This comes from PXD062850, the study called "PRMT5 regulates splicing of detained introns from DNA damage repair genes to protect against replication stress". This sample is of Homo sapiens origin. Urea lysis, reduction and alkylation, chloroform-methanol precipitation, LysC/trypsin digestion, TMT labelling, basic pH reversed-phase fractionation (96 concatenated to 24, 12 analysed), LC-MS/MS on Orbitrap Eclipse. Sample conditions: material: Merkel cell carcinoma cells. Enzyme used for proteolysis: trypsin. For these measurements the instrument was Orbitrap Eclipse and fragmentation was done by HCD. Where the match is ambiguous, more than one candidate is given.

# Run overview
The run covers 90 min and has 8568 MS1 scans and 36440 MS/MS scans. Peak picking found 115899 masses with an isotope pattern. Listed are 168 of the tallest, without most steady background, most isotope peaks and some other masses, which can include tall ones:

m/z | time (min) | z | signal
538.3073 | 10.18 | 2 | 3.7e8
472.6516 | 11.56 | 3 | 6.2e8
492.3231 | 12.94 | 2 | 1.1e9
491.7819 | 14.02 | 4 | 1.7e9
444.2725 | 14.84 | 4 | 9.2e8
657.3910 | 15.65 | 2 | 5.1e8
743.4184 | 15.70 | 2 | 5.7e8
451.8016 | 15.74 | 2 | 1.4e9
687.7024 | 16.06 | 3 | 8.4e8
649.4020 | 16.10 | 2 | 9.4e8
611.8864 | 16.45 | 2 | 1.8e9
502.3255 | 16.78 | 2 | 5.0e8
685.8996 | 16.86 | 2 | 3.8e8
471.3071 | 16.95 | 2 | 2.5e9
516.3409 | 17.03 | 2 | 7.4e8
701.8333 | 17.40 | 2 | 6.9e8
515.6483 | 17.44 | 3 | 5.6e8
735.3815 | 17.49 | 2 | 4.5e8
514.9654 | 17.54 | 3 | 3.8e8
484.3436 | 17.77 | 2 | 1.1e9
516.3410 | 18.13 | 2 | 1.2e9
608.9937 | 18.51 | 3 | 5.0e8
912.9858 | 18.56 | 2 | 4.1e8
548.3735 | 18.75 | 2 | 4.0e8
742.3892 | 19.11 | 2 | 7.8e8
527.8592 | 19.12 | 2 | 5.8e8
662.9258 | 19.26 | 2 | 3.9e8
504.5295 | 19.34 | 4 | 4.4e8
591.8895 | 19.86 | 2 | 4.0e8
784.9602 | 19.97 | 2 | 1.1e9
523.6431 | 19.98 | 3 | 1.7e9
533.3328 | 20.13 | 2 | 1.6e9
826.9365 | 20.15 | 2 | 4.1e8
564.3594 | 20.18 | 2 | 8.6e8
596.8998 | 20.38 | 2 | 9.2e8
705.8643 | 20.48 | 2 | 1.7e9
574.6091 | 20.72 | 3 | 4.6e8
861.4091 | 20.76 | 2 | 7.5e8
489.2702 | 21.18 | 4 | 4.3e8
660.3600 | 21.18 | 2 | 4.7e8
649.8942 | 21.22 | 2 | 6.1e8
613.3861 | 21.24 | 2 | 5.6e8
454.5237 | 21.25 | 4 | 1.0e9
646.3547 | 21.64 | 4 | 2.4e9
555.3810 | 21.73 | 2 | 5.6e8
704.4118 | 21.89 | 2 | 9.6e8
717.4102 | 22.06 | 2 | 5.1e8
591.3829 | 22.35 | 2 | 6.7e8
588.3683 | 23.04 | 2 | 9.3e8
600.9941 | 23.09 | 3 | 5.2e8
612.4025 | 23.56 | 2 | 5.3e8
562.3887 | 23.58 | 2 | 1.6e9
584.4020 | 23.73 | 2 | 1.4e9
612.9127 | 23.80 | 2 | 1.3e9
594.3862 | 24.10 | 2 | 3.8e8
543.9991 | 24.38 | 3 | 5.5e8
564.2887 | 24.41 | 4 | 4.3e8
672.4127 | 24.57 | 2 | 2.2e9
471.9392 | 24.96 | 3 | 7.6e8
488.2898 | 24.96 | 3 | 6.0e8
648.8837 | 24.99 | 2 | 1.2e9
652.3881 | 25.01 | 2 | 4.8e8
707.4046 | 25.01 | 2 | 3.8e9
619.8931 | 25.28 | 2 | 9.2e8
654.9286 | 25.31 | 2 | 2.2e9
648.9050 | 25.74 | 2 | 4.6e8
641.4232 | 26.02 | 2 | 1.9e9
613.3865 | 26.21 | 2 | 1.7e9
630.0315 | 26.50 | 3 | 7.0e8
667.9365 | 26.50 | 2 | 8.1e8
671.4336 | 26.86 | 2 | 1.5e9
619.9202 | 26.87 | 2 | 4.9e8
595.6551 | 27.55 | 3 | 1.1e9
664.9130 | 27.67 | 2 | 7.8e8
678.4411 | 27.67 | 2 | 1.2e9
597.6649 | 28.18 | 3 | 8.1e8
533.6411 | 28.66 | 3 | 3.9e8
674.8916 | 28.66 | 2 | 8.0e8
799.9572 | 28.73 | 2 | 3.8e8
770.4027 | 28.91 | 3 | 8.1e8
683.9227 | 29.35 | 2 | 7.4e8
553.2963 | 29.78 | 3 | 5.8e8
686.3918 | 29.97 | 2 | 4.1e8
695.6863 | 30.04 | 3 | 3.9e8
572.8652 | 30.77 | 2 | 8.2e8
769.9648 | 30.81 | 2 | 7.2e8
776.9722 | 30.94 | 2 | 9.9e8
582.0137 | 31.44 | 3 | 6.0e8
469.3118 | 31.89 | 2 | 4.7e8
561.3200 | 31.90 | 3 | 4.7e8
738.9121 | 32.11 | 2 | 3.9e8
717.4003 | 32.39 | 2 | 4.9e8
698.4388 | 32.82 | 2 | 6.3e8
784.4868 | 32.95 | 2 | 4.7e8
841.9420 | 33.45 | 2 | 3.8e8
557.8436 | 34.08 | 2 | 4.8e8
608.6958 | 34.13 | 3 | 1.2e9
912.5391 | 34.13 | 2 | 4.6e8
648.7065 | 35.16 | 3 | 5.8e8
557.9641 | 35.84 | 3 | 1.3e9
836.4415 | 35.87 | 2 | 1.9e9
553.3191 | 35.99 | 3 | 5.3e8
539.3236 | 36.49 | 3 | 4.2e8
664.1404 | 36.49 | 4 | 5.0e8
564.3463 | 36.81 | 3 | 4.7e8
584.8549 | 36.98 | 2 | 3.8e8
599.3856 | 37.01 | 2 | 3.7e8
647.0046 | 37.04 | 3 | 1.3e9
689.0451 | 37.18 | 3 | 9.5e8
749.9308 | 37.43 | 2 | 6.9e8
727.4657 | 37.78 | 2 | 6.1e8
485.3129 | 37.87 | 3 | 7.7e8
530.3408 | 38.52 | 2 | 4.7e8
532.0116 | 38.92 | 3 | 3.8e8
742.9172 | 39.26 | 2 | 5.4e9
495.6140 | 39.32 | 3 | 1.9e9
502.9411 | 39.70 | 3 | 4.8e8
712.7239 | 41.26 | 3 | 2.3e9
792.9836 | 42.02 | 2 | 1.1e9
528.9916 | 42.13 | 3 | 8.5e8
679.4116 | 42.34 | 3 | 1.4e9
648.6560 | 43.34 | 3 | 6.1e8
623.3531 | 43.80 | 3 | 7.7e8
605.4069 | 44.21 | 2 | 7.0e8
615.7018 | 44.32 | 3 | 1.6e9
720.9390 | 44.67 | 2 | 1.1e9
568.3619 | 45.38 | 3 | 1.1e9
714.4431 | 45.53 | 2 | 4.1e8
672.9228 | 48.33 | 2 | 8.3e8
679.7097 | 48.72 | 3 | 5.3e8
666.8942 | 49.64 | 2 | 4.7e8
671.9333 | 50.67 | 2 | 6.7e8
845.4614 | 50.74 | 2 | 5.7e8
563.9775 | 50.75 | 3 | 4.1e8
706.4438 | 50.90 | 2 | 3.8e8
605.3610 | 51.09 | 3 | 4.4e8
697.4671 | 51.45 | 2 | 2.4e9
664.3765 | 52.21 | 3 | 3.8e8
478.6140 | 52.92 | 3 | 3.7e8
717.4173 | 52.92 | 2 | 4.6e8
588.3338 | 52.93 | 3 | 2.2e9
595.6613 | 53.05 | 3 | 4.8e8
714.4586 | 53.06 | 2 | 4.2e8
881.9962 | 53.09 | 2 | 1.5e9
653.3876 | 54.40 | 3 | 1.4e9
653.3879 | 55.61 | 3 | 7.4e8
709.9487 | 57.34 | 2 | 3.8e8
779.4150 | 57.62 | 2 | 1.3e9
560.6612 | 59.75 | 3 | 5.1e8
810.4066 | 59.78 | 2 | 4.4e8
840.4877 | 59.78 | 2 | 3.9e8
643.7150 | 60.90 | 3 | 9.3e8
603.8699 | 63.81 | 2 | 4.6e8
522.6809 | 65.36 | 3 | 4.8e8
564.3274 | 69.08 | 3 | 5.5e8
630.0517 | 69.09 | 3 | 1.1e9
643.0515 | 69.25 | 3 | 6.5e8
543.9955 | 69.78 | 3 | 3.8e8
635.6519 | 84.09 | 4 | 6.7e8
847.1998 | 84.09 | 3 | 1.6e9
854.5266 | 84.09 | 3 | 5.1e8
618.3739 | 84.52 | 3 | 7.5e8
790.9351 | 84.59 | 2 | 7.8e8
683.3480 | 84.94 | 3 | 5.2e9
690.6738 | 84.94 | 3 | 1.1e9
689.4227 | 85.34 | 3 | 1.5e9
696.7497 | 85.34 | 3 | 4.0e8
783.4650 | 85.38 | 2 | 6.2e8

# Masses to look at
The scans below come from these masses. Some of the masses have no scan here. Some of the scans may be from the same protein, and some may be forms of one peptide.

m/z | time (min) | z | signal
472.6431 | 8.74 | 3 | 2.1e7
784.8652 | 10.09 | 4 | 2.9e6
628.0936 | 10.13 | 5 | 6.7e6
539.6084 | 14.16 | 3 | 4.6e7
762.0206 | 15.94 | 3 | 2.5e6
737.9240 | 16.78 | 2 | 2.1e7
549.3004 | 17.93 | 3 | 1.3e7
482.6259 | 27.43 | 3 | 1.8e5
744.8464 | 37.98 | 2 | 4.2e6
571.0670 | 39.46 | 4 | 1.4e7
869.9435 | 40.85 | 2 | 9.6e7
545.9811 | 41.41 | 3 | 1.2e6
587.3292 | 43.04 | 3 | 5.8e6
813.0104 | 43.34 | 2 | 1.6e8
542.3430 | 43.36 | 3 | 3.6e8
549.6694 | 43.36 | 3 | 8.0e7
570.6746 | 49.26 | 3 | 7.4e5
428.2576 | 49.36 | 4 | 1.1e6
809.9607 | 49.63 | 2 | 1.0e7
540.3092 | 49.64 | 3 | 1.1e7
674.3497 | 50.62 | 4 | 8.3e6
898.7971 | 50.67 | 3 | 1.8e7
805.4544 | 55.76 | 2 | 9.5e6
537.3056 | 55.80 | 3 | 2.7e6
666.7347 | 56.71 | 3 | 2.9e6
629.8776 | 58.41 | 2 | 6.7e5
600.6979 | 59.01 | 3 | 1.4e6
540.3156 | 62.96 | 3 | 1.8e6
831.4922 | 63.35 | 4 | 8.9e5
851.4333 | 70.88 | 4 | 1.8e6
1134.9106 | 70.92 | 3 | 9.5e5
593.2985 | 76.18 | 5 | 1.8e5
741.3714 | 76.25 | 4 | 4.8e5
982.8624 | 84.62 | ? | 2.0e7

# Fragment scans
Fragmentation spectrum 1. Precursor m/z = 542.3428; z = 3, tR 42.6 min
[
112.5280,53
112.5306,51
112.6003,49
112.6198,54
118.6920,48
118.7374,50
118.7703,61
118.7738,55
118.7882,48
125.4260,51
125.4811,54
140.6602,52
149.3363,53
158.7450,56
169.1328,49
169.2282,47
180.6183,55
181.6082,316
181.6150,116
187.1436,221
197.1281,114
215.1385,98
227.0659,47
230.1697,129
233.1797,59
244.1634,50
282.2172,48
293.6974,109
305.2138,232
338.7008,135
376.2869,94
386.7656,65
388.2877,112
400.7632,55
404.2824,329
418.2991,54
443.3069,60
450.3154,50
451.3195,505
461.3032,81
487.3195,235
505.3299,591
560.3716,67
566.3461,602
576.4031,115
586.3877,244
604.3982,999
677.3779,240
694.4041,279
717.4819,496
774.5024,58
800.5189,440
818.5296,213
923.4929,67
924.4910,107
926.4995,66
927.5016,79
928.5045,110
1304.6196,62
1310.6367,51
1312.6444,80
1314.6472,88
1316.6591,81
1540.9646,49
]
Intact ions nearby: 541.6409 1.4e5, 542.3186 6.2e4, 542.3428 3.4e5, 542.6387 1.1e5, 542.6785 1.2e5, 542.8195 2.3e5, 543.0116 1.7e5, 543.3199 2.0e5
Peak labels: 604.3982 is b3 | 566.3461 is y2 | 505.3299 is b2 | 451.3195 is y1 | 717.4819 is b4 | 800.5189 is b5-H2O | 404.2824 is b1 | 694.4041 is y3 | 586.3877 is b3-H2O | 677.3779 is y3-NH3 | 487.3195 is b2-H2O | 305.2138 is cleaved tag | 187.1436 is int LT-CO | 818.5296 is b5 | 338.7008 is y3-H2O++ | 576.4031 is a3 | 197.1281 is int LT-H2O | 215.1385 is int LT | 376.2869 is a1
Leading candidate: [+304.2071]-VTVLTLQDK[+304.2071]
P(correct): 0.99
From: SUMO-activating enzyme subunit 2 (UBA2, Q9UBT2)

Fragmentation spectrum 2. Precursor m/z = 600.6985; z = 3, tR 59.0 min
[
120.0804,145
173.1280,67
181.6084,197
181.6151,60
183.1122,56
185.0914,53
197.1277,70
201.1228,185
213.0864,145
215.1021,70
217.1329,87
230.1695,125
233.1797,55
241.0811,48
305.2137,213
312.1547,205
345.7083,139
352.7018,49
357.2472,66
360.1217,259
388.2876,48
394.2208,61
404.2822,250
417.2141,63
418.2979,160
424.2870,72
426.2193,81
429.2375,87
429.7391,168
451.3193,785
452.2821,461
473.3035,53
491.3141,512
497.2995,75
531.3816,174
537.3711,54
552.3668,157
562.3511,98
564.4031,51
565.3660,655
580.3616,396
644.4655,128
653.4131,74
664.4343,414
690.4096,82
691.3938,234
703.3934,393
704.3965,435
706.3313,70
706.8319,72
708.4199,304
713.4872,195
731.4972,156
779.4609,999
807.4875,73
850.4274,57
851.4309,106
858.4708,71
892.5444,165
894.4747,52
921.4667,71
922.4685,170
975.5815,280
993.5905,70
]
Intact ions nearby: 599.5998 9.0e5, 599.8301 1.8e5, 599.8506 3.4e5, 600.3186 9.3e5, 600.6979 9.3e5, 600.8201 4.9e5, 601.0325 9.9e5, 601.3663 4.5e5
Peak labels: 779.4609 is b4 | 451.3193 is y1 | 565.3660 is b2 | 452.2821 is b1 | 664.4343 is b3 | 580.3616 is y2 | 708.4199 is y3 | 975.5815 is b6-H2O | 691.3938 is y3-NH3 | 305.2137 is cleaved tag | 201.1228 is int TV | 892.5444 is b5 | 120.0804 is Imm-F | 345.7083 is y3-H2O++ | 562.3511 is y2-H2O | 690.4096 is y3-H2O | 807.4875 is y4 | 424.2870 is a1 | 215.1021 is int VD | 993.5905 is b6 | 173.1280 is int TV-CO | 183.1122 is int TV-H2O | 537.3711 is a2
Leading candidate: [+304.2071]-FIVDLTVQEK[+304.2071]
P(correct): 0.99
From: Eukaryotic translation elongation factor 1 epsilon-1 (EEF1E1, O43324)

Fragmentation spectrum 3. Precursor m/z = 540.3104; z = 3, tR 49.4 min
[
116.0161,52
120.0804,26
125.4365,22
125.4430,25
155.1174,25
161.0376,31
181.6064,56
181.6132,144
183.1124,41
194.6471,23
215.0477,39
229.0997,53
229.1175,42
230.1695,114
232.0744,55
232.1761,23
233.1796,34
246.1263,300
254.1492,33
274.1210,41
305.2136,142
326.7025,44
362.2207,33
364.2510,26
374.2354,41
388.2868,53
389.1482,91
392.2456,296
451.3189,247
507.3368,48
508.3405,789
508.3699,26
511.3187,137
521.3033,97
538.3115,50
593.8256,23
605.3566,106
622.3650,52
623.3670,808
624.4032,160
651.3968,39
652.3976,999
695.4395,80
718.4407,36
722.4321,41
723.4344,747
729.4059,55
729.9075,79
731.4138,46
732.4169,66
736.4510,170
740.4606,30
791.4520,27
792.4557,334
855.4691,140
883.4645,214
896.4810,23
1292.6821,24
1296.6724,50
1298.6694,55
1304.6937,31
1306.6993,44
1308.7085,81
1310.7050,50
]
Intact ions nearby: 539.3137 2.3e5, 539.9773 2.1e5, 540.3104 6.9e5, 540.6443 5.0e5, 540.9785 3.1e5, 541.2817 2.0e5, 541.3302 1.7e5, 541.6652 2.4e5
Peak labels: 652.3976 is b3 | 623.3670 is y3 | 508.3405 is y2 | 723.4344 is b4 | 246.1263 is int C[+57.0215]L-CO | 392.2456 is b1 | 451.3189 is y1 | 883.4645 is b5 | 736.4510 is y4 | 624.4032 is a3 | 305.2136 is cleaved tag | 855.4691 is a5 | 511.3187 is a2 | 605.3566 is y3-H2O | 521.3033 is b2-H2O | 389.1482 is int C[+57.0215]LD | 695.4395 is a4 | 232.0744 is int AC[+57.0215] | 229.1175 is int LD | 274.1210 is int C[+57.0215]L | 718.4407 is y4-H2O | 120.0804 is Imm-F | 364.2510 is a1 | 896.4810 is y5
Leading candidate: [+304.2071]-SFLAC[+57.0215]LDGK[+304.2071]
P(correct): 0.99
From: A-kinase anchor protein 17A (AKAP17A, Q02040)

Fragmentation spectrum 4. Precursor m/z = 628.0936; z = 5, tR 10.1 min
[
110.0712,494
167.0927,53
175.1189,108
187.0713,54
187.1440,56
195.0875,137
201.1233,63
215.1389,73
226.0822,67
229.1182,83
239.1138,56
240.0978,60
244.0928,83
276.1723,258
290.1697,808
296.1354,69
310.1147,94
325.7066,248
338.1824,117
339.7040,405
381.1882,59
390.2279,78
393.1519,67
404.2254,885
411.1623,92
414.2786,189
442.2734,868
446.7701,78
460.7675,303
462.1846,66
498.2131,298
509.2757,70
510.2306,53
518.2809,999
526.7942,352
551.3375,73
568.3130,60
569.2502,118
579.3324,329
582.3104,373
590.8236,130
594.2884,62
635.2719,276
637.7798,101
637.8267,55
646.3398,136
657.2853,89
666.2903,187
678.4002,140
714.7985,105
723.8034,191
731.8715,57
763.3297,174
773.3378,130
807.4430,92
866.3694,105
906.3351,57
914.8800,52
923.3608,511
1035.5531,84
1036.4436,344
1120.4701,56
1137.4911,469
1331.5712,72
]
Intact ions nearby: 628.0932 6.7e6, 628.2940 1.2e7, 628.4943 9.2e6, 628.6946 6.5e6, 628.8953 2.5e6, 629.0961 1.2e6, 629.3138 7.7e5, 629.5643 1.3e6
Peak labels: 518.2809 is b6++ | 404.2254 is b4++ | 442.2734 is b1 | 290.1697 is b2++ | 923.3608 is y6 | 110.0712 is Imm-H | 1137.4911 is y8 | 339.7040 is b3++ | 582.3104 is b7++ | 1036.4436 is y7 | 579.3324 is b2 | 460.7675 is b5++ | 498.2131 is y3 | 635.2719 is y4 | 723.8034 is y11++ | 414.2786 is a1 | 666.2903 is y10++ | 763.3297 is y5 | 678.4002 is b3 | 195.0875 is int GH | 646.3398 is b8++ | 773.3378 is y12++ | 569.2502 is y8++ | 338.1824 is y2 | 175.1189 is y1 | 714.7985 is y11-H2O++ | 866.3694 is y14++ | 637.7798 is y9++ | 310.1147 is int DGH | 411.1623 is int DGHT | 807.4430 is b4 | 657.2853 is y10-H2O++ | 1035.5531 is b6 | 244.0928 is int DQ | 229.1182 is int VE | 215.1389 is int TI | 551.3375 is a2 | 1331.5712 is y10 | 509.2757 is b6-H2O++ | 296.1354 is int GHT | 462.1846 is y6++ | 201.1233 is int VE-CO | 906.3351 is y6-NH3 | 731.8715 is b10++ | 239.1138 is int HT | 187.1440 is int TI-CO | 1120.4701 is y8-NH3 | 637.8267 is b8-NH3++ | 187.0713 is int GE | 167.0927 is int GH-CO | 914.8800 is y15-NH3++
Leading candidate: [+304.2071]-HHVELDQQNGEVDGHTIC[+57.0215]QHC[+57.0215]YR
P(correct): 0.99
From: Pogo transposable element with ZNF domain (POGZ, Q7Z3K3)

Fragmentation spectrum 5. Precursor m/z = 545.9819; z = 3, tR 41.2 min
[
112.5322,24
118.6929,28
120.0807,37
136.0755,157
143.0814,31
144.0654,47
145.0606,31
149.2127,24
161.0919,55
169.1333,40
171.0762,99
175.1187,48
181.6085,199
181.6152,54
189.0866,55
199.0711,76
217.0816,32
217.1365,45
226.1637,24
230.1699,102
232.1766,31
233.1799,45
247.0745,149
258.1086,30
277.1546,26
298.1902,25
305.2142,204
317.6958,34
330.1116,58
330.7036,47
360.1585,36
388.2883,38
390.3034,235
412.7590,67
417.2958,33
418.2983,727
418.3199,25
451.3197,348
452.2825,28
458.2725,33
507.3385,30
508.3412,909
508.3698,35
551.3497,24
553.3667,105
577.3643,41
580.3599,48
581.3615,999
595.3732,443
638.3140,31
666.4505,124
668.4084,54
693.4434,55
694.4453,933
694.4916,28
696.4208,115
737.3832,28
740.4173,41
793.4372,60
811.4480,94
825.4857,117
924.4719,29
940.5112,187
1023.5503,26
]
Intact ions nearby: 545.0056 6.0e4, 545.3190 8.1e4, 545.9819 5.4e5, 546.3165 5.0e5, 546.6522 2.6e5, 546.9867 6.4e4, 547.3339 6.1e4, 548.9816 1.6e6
Peak labels: 581.3615 is b2 | 694.4453 is b3 | 508.3412 is y2 | 418.2983 is b1 | 595.3732 is y3 | 451.3197 is y1 | 390.3034 is a1 | 305.2142 is cleaved tag | 940.5112 is b5 | 136.0755 is Imm-Y | 247.0745 is int MD | 666.4505 is a3 | 825.4857 is b4 | 696.4208 is y4 | 553.3667 is a2 | 171.0762 is int TS-H2O | 811.4480 is y5 | 199.0711 is int DT-H2O | 793.4372 is y5-H2O | 161.0919 is int TS-CO | 189.0866 is int TS | 577.3643 is y3-H2O | 360.1585 is int LMD | 217.0816 is int DT | 145.0606 is int SG | 924.4719 is y6-H2O | 277.1546 is int YL | 1023.5503 is b6-H2O | 298.1902 is y3++ | 226.1637 is y1++
Leading candidate: [+304.2071]-IYLMDTSGK[+304.2071]
P(correct): 0.99
From: Replication protein A 70 kDa DNA-binding subunit (RPA1, P27694)

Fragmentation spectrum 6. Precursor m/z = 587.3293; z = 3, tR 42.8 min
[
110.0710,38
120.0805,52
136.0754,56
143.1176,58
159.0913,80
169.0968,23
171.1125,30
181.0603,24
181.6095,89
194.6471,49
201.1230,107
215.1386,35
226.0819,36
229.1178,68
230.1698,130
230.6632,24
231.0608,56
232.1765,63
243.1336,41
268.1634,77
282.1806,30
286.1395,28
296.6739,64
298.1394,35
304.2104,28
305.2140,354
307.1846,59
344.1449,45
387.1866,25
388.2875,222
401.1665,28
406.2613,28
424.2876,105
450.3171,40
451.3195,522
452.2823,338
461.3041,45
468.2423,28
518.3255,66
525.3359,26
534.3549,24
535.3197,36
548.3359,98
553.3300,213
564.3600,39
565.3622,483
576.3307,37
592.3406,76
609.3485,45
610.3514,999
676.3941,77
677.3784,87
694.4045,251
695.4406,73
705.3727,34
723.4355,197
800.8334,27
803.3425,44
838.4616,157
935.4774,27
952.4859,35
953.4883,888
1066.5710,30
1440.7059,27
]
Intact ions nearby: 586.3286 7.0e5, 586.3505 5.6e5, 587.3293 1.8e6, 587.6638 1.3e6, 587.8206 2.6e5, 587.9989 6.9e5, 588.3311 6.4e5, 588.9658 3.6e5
Peak labels: 610.3514 is b3 | 953.4883 is b6 | 451.3195 is y1 | 565.3622 is y2 | 305.2140 is cleaved tag | 452.2823 is b1 | 694.4045 is y3 | 553.3300 is b2 | 723.4355 is b4 | 838.4616 is b5 | 201.1230 is int ID-CO | 424.2876 is a1 | 548.3359 is y2-NH3 | 677.3784 is y3-NH3 | 676.3941 is y3-H2O | 592.3406 is b3-H2O | 695.4406 is a4 | 229.1178 is int ID | 143.1176 is int GI-CO | 231.0608 is int DD | 120.0805 is Imm-F | 344.1449 is int IDD | 243.1336 is int LE | 535.3197 is b2-H2O | 215.1386 is int LE-CO | 171.1125 is int GI | 1066.5710 is b7 | 401.1665 is int GIDD | 286.1395 is int GID | 935.4774 is b6-H2O | 525.3359 is a2 | 387.1866 is int TGID
Leading candidate: [+304.2071]-FTGIDDLENK[+304.2071]
P(correct): 0.99
From: Replication protein A 70 kDa DNA-binding subunit (RPA1, P27694)

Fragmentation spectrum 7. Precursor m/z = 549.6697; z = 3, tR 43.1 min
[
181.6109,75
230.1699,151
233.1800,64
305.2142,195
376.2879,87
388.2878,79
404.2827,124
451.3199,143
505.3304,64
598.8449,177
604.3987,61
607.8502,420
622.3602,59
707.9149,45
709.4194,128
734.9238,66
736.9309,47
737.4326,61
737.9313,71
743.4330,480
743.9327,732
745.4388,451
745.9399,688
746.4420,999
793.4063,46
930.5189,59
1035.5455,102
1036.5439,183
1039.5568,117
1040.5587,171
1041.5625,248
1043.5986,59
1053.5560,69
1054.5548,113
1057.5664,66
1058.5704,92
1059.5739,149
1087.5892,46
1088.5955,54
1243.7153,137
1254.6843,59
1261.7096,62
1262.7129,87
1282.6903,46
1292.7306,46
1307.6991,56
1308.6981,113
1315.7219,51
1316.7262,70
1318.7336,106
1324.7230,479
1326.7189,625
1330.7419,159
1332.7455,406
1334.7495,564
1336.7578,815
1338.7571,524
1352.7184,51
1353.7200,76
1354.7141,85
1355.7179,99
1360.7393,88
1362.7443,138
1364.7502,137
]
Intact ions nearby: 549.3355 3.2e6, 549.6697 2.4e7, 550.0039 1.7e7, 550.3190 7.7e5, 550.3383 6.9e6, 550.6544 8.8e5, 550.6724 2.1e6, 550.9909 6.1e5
Peak labels: 305.2142 is cleaved tag | 451.3199 is y1 | 1243.7153 is y8 | 404.2827 is b1 | 376.2879 is a1 | 505.3304 is b2 | 604.3987 is b3 | 622.3602 is y8++ | 1043.5986 is y6 | 930.5189 is y5
Leading candidate: [+304.2071]-VTVLTLQDK[+304.2071] and a sodium ion in place of a proton (+21.982 Da), position not fixed by the fragments
P(correct): 0.25
Other candidates: anything else (0.75)
From: SUMO-activating enzyme subunit 2 (UBA2, Q9UBT2), if the peptide is right

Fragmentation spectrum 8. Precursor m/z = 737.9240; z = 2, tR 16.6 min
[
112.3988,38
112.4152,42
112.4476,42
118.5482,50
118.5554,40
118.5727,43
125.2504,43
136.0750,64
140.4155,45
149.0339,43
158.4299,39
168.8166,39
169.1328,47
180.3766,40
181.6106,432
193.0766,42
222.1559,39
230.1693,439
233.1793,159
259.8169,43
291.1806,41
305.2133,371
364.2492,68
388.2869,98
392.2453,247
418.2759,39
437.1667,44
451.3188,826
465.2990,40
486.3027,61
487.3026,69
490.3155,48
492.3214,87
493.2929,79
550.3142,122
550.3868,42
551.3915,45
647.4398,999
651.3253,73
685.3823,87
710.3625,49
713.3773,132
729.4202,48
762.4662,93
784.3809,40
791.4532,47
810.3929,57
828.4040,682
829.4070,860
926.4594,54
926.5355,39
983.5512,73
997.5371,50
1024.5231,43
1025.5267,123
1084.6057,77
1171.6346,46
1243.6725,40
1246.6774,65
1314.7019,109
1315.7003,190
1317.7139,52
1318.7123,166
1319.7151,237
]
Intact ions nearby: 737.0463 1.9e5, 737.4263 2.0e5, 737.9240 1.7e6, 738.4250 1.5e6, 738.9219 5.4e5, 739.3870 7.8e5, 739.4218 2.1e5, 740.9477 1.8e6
Peak labels: 647.4398 is y3 | 451.3188 is y1 | 828.4040 is b5 | 305.2133 is cleaved tag | 392.2453 is b1 | 713.3773 is b4 | 550.3142 is b3 | 762.4662 is y4 | 685.3823 is a4 | 493.2929 is b2 | 364.2492 is a1 | 136.0750 is Imm-Y | 810.3929 is b5-H2O | 437.1667 is int TGYD | 1024.5231 is b7 | 550.3868 is y2 | 465.2990 is a2
Leading candidate: [+304.2071]-STGYDPVK[+304.2071]
P(correct): 0.99
From: SUMO-activating enzyme subunit 2 (UBA2, Q9UBT2)

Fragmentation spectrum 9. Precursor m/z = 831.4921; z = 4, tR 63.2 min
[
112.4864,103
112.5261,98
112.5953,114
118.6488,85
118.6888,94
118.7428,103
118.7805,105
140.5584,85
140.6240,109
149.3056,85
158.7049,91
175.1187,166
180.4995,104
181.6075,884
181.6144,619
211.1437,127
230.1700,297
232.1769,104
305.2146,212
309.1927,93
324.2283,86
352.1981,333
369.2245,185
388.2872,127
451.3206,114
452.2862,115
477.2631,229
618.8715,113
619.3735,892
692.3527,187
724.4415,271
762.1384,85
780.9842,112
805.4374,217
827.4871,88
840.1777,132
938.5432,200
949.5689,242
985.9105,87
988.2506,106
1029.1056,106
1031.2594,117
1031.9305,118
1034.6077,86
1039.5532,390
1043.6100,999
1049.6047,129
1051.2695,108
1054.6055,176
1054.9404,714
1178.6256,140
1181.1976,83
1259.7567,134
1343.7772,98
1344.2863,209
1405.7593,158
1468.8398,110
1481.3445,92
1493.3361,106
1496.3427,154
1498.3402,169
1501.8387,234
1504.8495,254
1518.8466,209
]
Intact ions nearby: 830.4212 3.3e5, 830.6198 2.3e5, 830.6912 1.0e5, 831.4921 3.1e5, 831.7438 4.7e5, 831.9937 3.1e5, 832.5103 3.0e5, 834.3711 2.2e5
Peak labels: 1043.6100 is y19++ | 619.3735 is b6++ | 1039.5532 is y10 | 352.1981 is y3-NH3 | 724.4415 is b8++ | 949.5689 is y23+++ | 477.2631 is b2 | 805.4374 is b5 | 305.2146 is cleaved tag | 1518.8466 is y14-NH3 | 938.5432 is y17++ | 692.3527 is b4 | 369.2245 is y3 | 175.1187 is y1 | 1405.7593 is y13-NH3 | 1178.6256 is y11-NH3 | 1259.7567 is y20++ | 840.1777 is y20+++ | 211.1437 is int PI | 452.2862 is int PILQ | 780.9842 is b9++ | 1034.6077 is y19-H2O++ | 324.2283 is int PIL | 762.1384 is b15+++
Leading candidate: [+304.2071]-GDTNIK[+304.2071]PILQVINIRPITTGNSPPR
P(correct): 0.90
From: Replication protein A 70 kDa DNA-binding subunit (RPA1, P27694)

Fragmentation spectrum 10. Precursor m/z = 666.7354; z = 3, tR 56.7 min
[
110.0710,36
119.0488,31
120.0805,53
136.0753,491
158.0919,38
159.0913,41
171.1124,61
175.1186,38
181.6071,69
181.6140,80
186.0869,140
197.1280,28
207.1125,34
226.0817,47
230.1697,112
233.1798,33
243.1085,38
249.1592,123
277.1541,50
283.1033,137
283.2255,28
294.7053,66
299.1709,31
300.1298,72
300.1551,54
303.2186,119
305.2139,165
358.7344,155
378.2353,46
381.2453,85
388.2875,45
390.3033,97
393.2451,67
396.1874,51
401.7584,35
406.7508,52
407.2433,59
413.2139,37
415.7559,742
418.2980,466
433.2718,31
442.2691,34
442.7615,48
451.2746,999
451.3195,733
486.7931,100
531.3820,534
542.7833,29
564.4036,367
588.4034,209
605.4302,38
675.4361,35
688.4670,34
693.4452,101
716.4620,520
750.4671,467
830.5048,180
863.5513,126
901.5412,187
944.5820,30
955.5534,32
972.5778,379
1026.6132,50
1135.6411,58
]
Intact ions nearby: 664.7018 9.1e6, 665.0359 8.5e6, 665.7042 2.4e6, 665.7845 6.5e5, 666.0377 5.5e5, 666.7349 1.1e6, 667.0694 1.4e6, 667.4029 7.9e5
Peak labels: 451.3195 is y1 | 531.3820 is b2 | 716.4620 is b4 | 136.0753 is Imm-Y | 750.4671 is y4 | 418.2980 is b1 | 972.5778 is b7 | 564.4036 is y2 | 588.4034 is b3 | 901.5412 is b6 | 830.5048 is b5 | 305.2139 is cleaved tag | 186.0869 is int GQ | 863.5513 is y5 | 249.1592 is int YL-CO | 693.4452 is y3 | 390.3033 is a1 | 300.1298 is int GQN | 171.1124 is int LG | 1135.6411 is b8 | 300.1551 is int LGE | 277.1541 is int YL | 1026.6132 is y6 | 243.1085 is int QN | 158.0919 is int GQ-CO | 413.2139 is int LGQN | 675.4361 is y3-H2O | 688.4670 is a4 | 955.5534 is b7-NH3 | 299.1709 is int LGQ | 944.5820 is a7
Leading candidate: [+304.2071]-ILGQNAAYLGELK[+304.2071]
P(correct): 0.99
From: Replication protein A 70 kDa DNA-binding subunit (RPA1, P27694)

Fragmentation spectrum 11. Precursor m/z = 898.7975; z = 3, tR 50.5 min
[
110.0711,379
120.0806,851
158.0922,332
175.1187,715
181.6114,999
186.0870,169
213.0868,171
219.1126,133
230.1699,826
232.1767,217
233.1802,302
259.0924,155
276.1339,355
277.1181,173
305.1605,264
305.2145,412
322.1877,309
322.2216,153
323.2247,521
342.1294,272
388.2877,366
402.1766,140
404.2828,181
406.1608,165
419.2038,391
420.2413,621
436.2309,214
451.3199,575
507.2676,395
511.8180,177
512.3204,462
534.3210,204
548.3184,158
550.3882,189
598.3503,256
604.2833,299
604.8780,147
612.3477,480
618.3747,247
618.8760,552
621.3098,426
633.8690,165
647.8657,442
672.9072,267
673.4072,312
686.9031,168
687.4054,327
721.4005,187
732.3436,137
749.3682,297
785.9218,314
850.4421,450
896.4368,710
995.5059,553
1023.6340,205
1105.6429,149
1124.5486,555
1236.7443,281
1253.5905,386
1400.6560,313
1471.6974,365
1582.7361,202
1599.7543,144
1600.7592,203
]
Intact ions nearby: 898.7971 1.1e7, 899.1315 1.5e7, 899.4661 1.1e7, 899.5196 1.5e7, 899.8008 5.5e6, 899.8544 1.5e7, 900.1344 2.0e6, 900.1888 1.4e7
Peak labels: 120.0806 is Imm-F | 175.1187 is y1 | 896.4368 is y7 | 420.2413 is b1 | 1124.5486 is y9 | 995.5059 is y8 | 612.3477 is b5++ | 850.4421 is b9++ | 647.8657 is b6++ | 621.3098 is y5 | 305.2145 is cleaved tag | 507.2676 is y4 | 419.2038 is y3-NH3 | 1253.5905 is y10 | 1471.6974 is y12 | 276.1339 is int FQ | 158.0922 is y1-NH3 | 785.9218 is b8++ | 1400.6560 is y11 | 322.1877 is y2 | 604.2833 is y5-NH3 | 749.3682 is y6 | 305.1605 is y2-NH3 | 436.2309 is y3 | 1600.7592 is y13 13C | 1582.7361 is y13-NH3 | 721.4005 is b7++ | 277.1181 is int FE | 186.0870 is int NA | 406.1608 is int FEE | 548.3184 is b4++ | 259.0924 is int EE | 1599.7543 is y13 | 732.3436 is y6-NH3 | 219.1126 is int AF
Leading candidate: [+304.2071]-DK[+304.2071]NEQAFEEVFQNANFR
P(correct): 0.99
From: Replication protein A 70 kDa DNA-binding subunit (RPA1, P27694)

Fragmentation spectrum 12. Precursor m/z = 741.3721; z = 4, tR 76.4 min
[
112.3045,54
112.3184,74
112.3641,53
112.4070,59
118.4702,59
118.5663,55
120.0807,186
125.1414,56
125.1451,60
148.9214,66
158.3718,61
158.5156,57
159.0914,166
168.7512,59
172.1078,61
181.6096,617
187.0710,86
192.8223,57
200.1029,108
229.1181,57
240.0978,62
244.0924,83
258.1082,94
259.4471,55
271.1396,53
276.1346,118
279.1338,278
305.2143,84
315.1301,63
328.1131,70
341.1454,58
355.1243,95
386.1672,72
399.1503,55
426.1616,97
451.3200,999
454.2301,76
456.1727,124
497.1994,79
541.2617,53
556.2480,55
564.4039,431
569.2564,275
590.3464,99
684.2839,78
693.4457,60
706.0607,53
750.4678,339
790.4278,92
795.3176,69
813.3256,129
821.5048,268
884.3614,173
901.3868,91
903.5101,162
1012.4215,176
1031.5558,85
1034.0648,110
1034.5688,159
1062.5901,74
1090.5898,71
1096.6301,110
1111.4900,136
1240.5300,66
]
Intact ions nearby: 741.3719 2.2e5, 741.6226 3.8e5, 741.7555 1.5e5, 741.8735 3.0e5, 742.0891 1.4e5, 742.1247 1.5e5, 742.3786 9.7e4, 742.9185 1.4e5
Peak labels: 451.3200 is y1 | 564.4039 is y2 | 750.4678 is y4 | 569.2564 is b6 | 821.5048 is y5 | 120.0807 is Imm-F | 1012.4215 is b10 | 884.3614 is b9 | 1111.4900 is b11 | 813.3256 is b8 | 456.1727 is b5 | 276.1346 is int FQ | 1096.6301 is y7 | 200.1029 is int AQ | 258.1082 is int EQ | 187.0710 is int DA | 305.2143 is cleaved tag | 244.0924 is int QD | 684.2839 is b7 | 454.2301 is int PDAGI | 386.1672 is int DAQA | 328.1131 is b3 | 795.3176 is b8-H2O | 1240.5300 is b12 | 315.1301 is int QDA | 240.0978 is int EQ-H2O | 172.1078 is int AQ-CO | 693.4457 is y3 | 341.1454 is int PDAG | 229.1181 is int ID | 399.1503 is b4 | 271.1396 is int AQA | 541.2617 is a6
Leading candidate: DPDAGIDEAQVEQDAQALFQAGELK[+304.2071]
P(correct): 0.98
From: Annexin A5 (ANXA5, P08758)

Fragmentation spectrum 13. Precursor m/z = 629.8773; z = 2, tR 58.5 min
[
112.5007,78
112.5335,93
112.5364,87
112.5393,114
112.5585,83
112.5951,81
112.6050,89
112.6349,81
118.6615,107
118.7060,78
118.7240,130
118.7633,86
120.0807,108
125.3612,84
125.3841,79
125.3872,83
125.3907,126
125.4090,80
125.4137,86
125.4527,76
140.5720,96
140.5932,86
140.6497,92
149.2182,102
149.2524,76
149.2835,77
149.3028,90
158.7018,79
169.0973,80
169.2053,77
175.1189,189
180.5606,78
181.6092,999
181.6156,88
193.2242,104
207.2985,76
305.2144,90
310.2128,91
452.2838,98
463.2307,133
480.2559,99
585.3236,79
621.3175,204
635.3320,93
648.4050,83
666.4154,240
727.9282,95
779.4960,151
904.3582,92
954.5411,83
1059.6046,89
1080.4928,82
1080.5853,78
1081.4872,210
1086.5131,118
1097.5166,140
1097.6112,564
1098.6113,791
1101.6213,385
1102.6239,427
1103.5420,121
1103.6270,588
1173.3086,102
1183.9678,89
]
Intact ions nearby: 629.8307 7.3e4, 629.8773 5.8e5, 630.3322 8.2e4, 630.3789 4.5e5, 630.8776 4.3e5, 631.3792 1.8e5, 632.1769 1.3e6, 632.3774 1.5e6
Peak labels: 666.4154 is b3 | 175.1189 is y1 | 779.4960 is b4 | 463.2307 is y4-NH3 | 120.0807 is Imm-F | 480.2559 is y4 | 452.2838 is b1 | 305.2144 is cleaved tag | 648.4050 is b3-H2O
Leading candidate: [+304.2071]-FITIFGTR
P(correct): 0.55
Other candidates: anything else (0.45)
From: Annexin A5 (ANXA5, P08758), if the peptide is right

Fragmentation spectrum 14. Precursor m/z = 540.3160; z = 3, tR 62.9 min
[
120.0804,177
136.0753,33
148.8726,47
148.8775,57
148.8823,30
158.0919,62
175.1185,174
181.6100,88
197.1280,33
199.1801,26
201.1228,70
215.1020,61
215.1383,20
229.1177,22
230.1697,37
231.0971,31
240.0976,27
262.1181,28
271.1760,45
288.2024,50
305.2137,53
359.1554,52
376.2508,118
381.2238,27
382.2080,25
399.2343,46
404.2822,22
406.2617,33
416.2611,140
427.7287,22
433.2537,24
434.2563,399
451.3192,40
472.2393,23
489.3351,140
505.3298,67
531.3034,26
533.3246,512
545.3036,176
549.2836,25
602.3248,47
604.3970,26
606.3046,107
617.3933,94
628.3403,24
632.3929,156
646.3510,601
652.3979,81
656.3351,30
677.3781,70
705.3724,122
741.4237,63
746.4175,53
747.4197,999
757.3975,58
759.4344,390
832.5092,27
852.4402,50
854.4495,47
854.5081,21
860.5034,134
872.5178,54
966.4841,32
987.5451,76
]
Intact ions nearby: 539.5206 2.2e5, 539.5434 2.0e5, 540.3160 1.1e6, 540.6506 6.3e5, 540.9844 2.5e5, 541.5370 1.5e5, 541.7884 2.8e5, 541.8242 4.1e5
Peak labels: 747.4197 is b4 | 646.3510 is y5 | 533.3246 is b2 | 434.2563 is b1 | 759.4344 is y6 | 545.3036 is y4 | 175.1185 is y1 | 632.3929 is b3 | 416.2611 is y3 | 860.5034 is b5 | 987.5451 is y8 | 201.1228 is int DI-CO | 505.3298 is a2 | 741.4237 is y6-H2O | 158.0919 is y1-NH3 | 215.1020 is int VD | 872.5178 is y7 | 305.2137 is cleaved tag | 359.1554 is int TEQ | 288.2024 is y2 | 399.2343 is y3-NH3 | 271.1760 is y2-NH3 | 197.1280 is int LT-H2O | 406.2617 is a1 | 231.0971 is int TE | 832.5092 is a5 | 604.3970 is a3 | 628.3403 is y5-H2O | 472.2393 is int LTEQ | 229.1177 is int DI | 854.5081 is y7-H2O | 215.1383 is int LT
Leading candidate: [+304.2071]-EVVDILTEQLR
P(correct): 0.99
From: UL16-binding protein 2 (ULBP2, Q9BZM5)

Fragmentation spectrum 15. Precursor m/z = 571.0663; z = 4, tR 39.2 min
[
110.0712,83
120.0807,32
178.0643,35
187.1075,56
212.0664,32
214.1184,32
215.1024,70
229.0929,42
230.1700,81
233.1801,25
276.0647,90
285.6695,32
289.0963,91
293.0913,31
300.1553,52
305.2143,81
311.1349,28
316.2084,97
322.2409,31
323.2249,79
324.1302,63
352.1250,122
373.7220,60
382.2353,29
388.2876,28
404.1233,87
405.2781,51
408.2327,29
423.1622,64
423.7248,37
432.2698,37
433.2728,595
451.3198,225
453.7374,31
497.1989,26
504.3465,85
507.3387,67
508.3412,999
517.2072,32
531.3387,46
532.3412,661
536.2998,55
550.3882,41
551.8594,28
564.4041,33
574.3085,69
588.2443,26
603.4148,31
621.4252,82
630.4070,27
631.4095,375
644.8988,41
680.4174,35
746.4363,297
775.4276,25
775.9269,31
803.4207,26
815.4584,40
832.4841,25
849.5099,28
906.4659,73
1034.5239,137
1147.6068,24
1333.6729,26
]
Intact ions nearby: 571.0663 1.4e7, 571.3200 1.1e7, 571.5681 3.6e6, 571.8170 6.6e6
Peak labels: 508.3412 is y2 | 532.3412 is b2 | 433.2728 is b1 | 631.4095 is b3 | 746.4363 is b4 | 451.3198 is y1 | 1034.5239 is b6 | 289.0963 is int C[+57.0215]Q | 276.0647 is int DC[+57.0215] | 404.1233 is int DC[+57.0215]Q | 504.3465 is a2 | 621.4252 is y3 | 305.2143 is cleaved tag | 906.4659 is b5 | 215.1024 is int VD | 187.1075 is int VD-CO | 300.1553 is int LAD | 405.2781 is a1 | 229.0929 is int NN | 214.1184 is int VN | 517.2072 is int DC[+57.0215]QL | 603.4148 is a3 | 849.5099 is y5 | 1333.6729 is b9 | 832.4841 is y5-NH3 | 1147.6068 is b7
Leading candidate: [+304.2071]-QVVDC[+57.0215]QLADVNNIGK[+304.2071]
P(correct): 0.99
From: Cytosol aminopeptidase (LAP3, P28838)

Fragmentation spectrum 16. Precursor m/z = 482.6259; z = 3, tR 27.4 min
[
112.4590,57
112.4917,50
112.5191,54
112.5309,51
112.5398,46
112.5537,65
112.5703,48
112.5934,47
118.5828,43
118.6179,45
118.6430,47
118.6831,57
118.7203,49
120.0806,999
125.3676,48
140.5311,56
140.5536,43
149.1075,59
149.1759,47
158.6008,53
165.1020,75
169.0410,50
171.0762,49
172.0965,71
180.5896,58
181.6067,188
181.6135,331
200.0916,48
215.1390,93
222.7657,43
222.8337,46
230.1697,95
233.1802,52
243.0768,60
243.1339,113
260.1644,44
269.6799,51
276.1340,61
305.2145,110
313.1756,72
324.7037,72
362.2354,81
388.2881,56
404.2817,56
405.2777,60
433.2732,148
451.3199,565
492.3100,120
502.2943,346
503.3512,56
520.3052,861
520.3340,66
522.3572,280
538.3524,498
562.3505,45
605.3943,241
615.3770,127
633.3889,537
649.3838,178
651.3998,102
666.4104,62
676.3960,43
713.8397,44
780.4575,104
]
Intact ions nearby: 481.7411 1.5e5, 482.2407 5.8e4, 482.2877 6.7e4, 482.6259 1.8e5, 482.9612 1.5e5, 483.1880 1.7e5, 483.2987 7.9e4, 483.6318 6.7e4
Peak labels: none
Leading candidate: not identified

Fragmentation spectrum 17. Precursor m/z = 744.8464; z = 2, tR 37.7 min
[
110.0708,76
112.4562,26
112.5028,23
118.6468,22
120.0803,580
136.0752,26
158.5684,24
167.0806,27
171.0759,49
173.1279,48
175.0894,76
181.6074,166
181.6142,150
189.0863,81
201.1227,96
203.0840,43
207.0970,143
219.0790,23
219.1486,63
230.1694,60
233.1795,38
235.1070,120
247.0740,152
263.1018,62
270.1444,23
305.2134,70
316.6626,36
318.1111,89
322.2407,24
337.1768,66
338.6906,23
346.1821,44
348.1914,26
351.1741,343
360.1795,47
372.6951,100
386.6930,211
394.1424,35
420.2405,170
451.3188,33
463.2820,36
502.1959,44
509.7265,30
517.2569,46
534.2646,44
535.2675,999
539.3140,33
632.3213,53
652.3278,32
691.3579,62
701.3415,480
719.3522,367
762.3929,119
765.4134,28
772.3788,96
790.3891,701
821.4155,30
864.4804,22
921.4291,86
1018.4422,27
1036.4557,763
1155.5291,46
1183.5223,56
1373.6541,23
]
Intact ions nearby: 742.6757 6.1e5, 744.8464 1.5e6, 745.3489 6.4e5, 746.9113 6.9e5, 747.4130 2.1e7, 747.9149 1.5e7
Peak labels: 535.2675 is b2 | 1036.4557 is b7 | 790.3891 is b5 | 120.0803 is Imm-F | 701.3415 is b4-H2O | 719.3522 is b4 | 420.2405 is b1 | 247.0740 is int MD | 207.0970 is y2 | 235.1070 is int DF-CO | 762.3929 is a5 | 772.3788 is b5-H2O | 201.1227 is int VT | 318.1111 is int AMD | 921.4291 is b6 | 189.0863 is y2-H2O | 175.0894 is int AM-CO | 305.2134 is cleaved tag | 263.1018 is int DF | 691.3579 is a4 | 1183.5223 is b8 | 632.3213 is b3 | 173.1279 is int VT-CO | 517.2569 is b2-H2O | 1155.5291 is a8 | 502.1959 is int PSAMD | 203.0840 is int AM | 394.1424 is int MDF | 1018.4422 is b7-H2O | 348.1914 is int FVT | 219.0790 is int MD-CO
Leading candidate: [+304.2071]-DDPSAMDFVTS
P(correct): 0.99
From: SUMO-activating enzyme subunit 2 (UBA2, Q9UBT2)

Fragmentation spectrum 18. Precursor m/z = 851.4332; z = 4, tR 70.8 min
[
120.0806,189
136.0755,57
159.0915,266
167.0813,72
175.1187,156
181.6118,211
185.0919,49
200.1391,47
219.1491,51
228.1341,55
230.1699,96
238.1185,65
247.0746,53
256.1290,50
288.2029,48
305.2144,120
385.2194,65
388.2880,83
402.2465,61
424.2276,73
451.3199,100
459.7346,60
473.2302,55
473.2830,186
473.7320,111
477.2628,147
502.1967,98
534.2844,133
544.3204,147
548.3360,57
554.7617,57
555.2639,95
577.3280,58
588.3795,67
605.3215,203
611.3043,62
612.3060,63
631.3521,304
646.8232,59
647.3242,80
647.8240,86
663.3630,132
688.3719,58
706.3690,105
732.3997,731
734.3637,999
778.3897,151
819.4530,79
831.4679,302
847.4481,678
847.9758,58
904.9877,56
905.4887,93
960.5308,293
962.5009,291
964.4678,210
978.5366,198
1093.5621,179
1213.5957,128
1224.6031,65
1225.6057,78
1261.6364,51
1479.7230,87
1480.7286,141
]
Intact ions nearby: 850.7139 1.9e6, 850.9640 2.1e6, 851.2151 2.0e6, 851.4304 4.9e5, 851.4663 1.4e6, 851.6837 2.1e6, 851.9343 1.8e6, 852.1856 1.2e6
Peak labels: 734.3637 is b5 | 732.3997 is y7 | 847.4481 is b6 | 631.3521 is y6 | 831.4679 is y8 | 960.5308 is b7 | 962.5009 is b12++ | 159.0915 is Imm-W | 605.3215 is b4 | 978.5366 is y9 | 120.0806 is Imm-F | 473.2830 is y4 | 1093.5621 is y10 | 175.1187 is y1 | 778.3897 is int DK[+304.2071]DD | 544.3204 is y5 | 477.2628 is b2 | 1480.7286 is y14 13C | 534.2844 is b3 | 663.3630 is int DK[+304.2071]D | 305.2144 is cleaved tag | 706.3690 is a5 | 502.1967 is int PSAMD | 905.4887 is b11++ 13C | 1479.7230 is y14 | 819.4530 is a6 | 1225.6057 is y11 13C | 167.0813 is int PS-H2O | 1224.6031 is y11 | 238.1185 is int PSA-H2O | 385.2194 is y3-NH3 | 402.2465 is y3 | 577.3280 is a4 | 548.3360 is int DK[+304.2071] | 904.9877 is b11++ | 228.1341 is int NL | 247.0746 is int MD | 1261.6364 is b9 | 256.1290 is int PSA | 185.0919 is int PS | 288.2029 is y2 | 200.1391 is int NL-CO
Leading candidate: [+304.2071]-GDGAELIWDK[+304.2071]DDPSAMDFVTSAANLR
P(correct): 0.99
From: SUMO-activating enzyme subunit 2 (UBA2, Q9UBT2)

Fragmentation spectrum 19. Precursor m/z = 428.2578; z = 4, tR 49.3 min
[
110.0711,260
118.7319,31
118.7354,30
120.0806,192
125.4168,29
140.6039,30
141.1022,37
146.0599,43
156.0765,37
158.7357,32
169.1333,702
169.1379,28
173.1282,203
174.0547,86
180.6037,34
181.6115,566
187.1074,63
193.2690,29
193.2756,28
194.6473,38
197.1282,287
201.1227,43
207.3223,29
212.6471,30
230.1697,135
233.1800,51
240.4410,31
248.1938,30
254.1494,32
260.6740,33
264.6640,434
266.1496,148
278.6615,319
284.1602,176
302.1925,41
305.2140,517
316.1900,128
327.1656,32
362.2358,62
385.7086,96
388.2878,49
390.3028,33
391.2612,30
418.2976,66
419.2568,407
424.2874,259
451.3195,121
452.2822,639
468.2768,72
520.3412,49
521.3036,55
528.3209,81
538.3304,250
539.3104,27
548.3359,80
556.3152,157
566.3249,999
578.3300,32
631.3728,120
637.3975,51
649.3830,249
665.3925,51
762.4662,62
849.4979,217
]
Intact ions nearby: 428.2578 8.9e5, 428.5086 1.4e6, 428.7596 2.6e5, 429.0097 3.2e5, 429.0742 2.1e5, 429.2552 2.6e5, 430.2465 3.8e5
Peak labels: 566.3249 is b2 | 452.2822 is b1 | 305.2140 is cleaved tag | 424.2874 is a1 | 538.3304 is a2 | 649.3830 is y3 | 849.4979 is y5 | 120.0806 is Imm-F | 284.1602 is int PVS | 266.1496 is int PVS-H2O | 316.1900 is y3-H2O++ | 451.3195 is y1 | 631.3728 is y3-H2O | 762.4662 is y4 | 637.3975 is a3 | 665.3925 is b3 | 520.3412 is y2 | 260.6740 is y2++
Leading candidate: [+304.2071]-FNVPVSLES[-18.0106]K[+304.2071]
P(correct): 0.90
From: SAP domain-containing ribonucleoprotein (SARNP, P82979)

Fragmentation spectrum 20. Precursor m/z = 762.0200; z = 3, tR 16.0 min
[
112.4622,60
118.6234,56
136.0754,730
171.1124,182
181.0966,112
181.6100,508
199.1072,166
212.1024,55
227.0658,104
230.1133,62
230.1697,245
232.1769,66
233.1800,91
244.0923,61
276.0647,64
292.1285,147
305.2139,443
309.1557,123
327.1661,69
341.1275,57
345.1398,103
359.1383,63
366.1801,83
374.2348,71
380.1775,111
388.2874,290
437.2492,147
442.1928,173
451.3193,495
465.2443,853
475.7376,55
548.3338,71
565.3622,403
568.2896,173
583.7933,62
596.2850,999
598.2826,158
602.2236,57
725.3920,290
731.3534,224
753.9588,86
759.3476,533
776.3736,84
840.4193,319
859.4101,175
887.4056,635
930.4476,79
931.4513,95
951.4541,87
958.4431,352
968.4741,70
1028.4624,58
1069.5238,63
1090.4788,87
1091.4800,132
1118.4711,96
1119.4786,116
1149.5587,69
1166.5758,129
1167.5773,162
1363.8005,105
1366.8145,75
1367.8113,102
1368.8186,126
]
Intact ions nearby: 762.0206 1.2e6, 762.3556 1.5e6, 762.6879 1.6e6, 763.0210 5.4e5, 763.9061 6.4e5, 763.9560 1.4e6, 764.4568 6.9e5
Peak labels: 596.2850 is b2 | 465.2443 is b1 | 136.0754 is Imm-Y | 887.4056 is b4 | 759.3476 is b3 | 451.3193 is y1 | 305.2139 is cleaved tag | 565.3622 is y2 | 958.4431 is b5 | 840.4193 is y4 | 725.3920 is y3 | 731.3534 is a3 | 171.1124 is int PT-CO | 859.4101 is a4 | 568.2896 is a2 | 442.1928 is int PTQD | 199.1072 is int PT | 1167.5773 is y7 13C | 437.2492 is a1 | 292.1285 is int YQ | 1166.5758 is y7 | 309.1557 is int PTQ-H2O | 1119.4786 is b6 13C | 181.0966 is int PT-H2O | 345.1398 is int TQD | 1118.4711 is b6 | 951.4541 is y5-NH3 | 1090.4788 is a6 | 930.4476 is a5 | 548.3338 is y2-NH3 | 968.4741 is y5 | 327.1661 is int PTQ | 1149.5587 is y7-NH3 | 276.0647 is int DC[+57.0215] | 359.1383 is int C[+57.0215]PT | 1069.5238 is y6 | 230.1133 is int TQ | 583.7933 is y7++ | 244.0923 is int QD | 602.2236 is int PTQDC[+57.0215] | 341.1275 is int C[+57.0215]PT-H2O | 475.7376 is y5-H2O++ | 212.1024 is int TQ-H2O
Leading candidate: [+304.2071]-C[+57.0215]MYQAC[+57.0215]PTQDC[+57.0215]NK[+304.2071]
P(correct): 0.99
From: Replication protein A 70 kDa DNA-binding subunit (RPA1, P27694)

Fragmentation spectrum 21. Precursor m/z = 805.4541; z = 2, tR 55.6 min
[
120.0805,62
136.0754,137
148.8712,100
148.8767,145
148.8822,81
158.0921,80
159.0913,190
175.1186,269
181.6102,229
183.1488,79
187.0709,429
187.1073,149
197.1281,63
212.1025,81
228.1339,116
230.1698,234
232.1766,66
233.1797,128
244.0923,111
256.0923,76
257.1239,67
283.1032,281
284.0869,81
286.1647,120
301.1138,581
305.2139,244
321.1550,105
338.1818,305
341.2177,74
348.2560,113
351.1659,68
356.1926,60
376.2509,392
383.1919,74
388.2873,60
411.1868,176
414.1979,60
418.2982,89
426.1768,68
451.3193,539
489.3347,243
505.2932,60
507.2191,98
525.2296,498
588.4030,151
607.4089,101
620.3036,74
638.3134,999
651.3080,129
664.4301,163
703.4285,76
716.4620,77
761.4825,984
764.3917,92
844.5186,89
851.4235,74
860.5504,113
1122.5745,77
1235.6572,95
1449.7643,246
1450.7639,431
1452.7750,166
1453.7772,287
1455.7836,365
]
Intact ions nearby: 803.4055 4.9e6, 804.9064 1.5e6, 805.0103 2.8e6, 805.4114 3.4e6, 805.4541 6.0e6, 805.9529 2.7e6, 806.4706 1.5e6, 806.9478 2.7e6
Peak labels: 376.2509 is b1 | 338.1818 is y2 | 175.1186 is y1 | 305.2139 is cleaved tag | 489.3347 is b2 | 159.0913 is Imm-W | 588.4030 is b3 | 136.0754 is Imm-Y | 348.2560 is a1 | 321.1550 is y2-NH3 | 844.5186 is b5 | 158.0921 is y1-NH3 | 716.4620 is b4
Leading candidate: [+304.2071]-AIVQQWLEYR
P(correct): 0.99
From: Eukaryotic translation elongation factor 1 epsilon-1 (EEF1E1, O43324)

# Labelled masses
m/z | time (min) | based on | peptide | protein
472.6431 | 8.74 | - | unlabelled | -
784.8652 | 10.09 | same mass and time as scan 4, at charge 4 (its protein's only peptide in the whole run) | [+304.2071]-HHVELDQQNGEVDGHTIC[+57.0215]QHC[+57.0215]YR | POGZ (rests on one peptide)
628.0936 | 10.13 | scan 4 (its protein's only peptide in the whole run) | [+304.2071]-HHVELDQQNGEVDGHTIC[+57.0215]QHC[+57.0215]YR | POGZ (rests on one peptide)
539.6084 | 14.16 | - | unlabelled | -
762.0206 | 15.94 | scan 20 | [+304.2071]-C[+57.0215]MYQAC[+57.0215]PTQDC[+57.0215]NK[+304.2071] | RPA1
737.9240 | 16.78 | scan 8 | [+304.2071]-STGYDPVK[+304.2071] | UBA2
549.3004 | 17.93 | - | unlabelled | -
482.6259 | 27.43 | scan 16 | unlabelled | -
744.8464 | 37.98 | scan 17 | [+304.2071]-DDPSAMDFVTS | UBA2
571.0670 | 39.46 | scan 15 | [+304.2071]-QVVDC[+57.0215]QLADVNNIGK[+304.2071] | LAP3
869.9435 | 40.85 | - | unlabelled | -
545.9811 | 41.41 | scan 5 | [+304.2071]-IYLMDTSGK[+304.2071] | RPA1
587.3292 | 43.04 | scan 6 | [+304.2071]-FTGIDDLENK[+304.2071] | RPA1
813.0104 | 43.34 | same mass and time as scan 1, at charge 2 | [+304.2071]-VTVLTLQDK[+304.2071] | UBA2
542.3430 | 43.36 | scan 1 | [+304.2071]-VTVLTLQDK[+304.2071] | UBA2
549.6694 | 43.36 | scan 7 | [+304.2071]-VTVLTLQDK[+304.2071], carrying a sodium ion in place of a proton (+21.982 Da) at an undetermined site (only a guess) | UBA2, if the peptide is right
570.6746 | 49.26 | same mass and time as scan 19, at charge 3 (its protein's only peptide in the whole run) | [+304.2071]-FNVPVSLES[-18.0106]K[+304.2071] | SARNP (rests on one peptide)
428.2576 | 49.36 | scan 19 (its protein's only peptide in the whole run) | [+304.2071]-FNVPVSLES[-18.0106]K[+304.2071] | SARNP (rests on one peptide)
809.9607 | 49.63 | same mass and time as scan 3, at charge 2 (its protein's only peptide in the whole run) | [+304.2071]-SFLAC[+57.0215]LDGK[+304.2071] | AKAP17A (rests on one peptide)
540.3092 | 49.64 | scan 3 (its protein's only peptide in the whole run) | [+304.2071]-SFLAC[+57.0215]LDGK[+304.2071] | AKAP17A (rests on one peptide)
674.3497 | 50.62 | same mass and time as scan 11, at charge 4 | [+304.2071]-DK[+304.2071]NEQAFEEVFQNANFR | RPA1
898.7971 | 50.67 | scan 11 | [+304.2071]-DK[+304.2071]NEQAFEEVFQNANFR | RPA1
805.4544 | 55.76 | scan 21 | [+304.2071]-AIVQQWLEYR | EEF1E1
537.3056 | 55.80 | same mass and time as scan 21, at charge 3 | [+304.2071]-AIVQQWLEYR | EEF1E1
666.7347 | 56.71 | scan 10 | [+304.2071]-ILGQNAAYLGELK[+304.2071] | RPA1
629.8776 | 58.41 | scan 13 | [+304.2071]-FITIFGTR (uncertain) | ANXA5, if the peptide is right
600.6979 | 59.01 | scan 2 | [+304.2071]-FIVDLTVQEK[+304.2071] | EEF1E1
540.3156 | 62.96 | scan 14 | [+304.2071]-EVVDILTEQLR | ULBP2
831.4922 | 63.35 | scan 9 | [+304.2071]-GDTNIK[+304.2071]PILQVINIRPITTGNSPPR | RPA1
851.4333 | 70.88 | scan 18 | [+304.2071]-GDGAELIWDK[+304.2071]DDPSAMDFVTSAANLR | UBA2
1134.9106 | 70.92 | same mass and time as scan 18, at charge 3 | [+304.2071]-GDGAELIWDK[+304.2071]DDPSAMDFVTSAANLR | UBA2
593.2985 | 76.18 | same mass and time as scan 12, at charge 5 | DPDAGIDEAQVEQDAQALFQAGELK[+304.2071] | ANXA5
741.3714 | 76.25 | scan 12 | DPDAGIDEAQVEQDAQALFQAGELK[+304.2071] | ANXA5
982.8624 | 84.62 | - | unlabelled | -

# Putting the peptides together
- Scans 1, 8, 17 and 18: 4 peptides of SUMO-activating enzyme subunit 2 (UBA2, Q9UBT2). These scans cover residues 246-253, 337-362 and 459-467 of its 640 residues. Scan 7 may belong here too.
- Scans 2 and 21: 2 peptides of Eukaryotic translation elongation factor 1 epsilon-1 (EEF1E1, O43324). These scans cover residues 69-78 and 127-136 of its 174 residues.
- Scans 5, 6, 9, 10, 11 and 20: 6 peptides of Replication protein A 70 kDa DNA-binding subunit (RPA1, P27694). These scans cover residues 17-41, 302-311, 346-354, 476-488 and 539-568 of its 616 residues.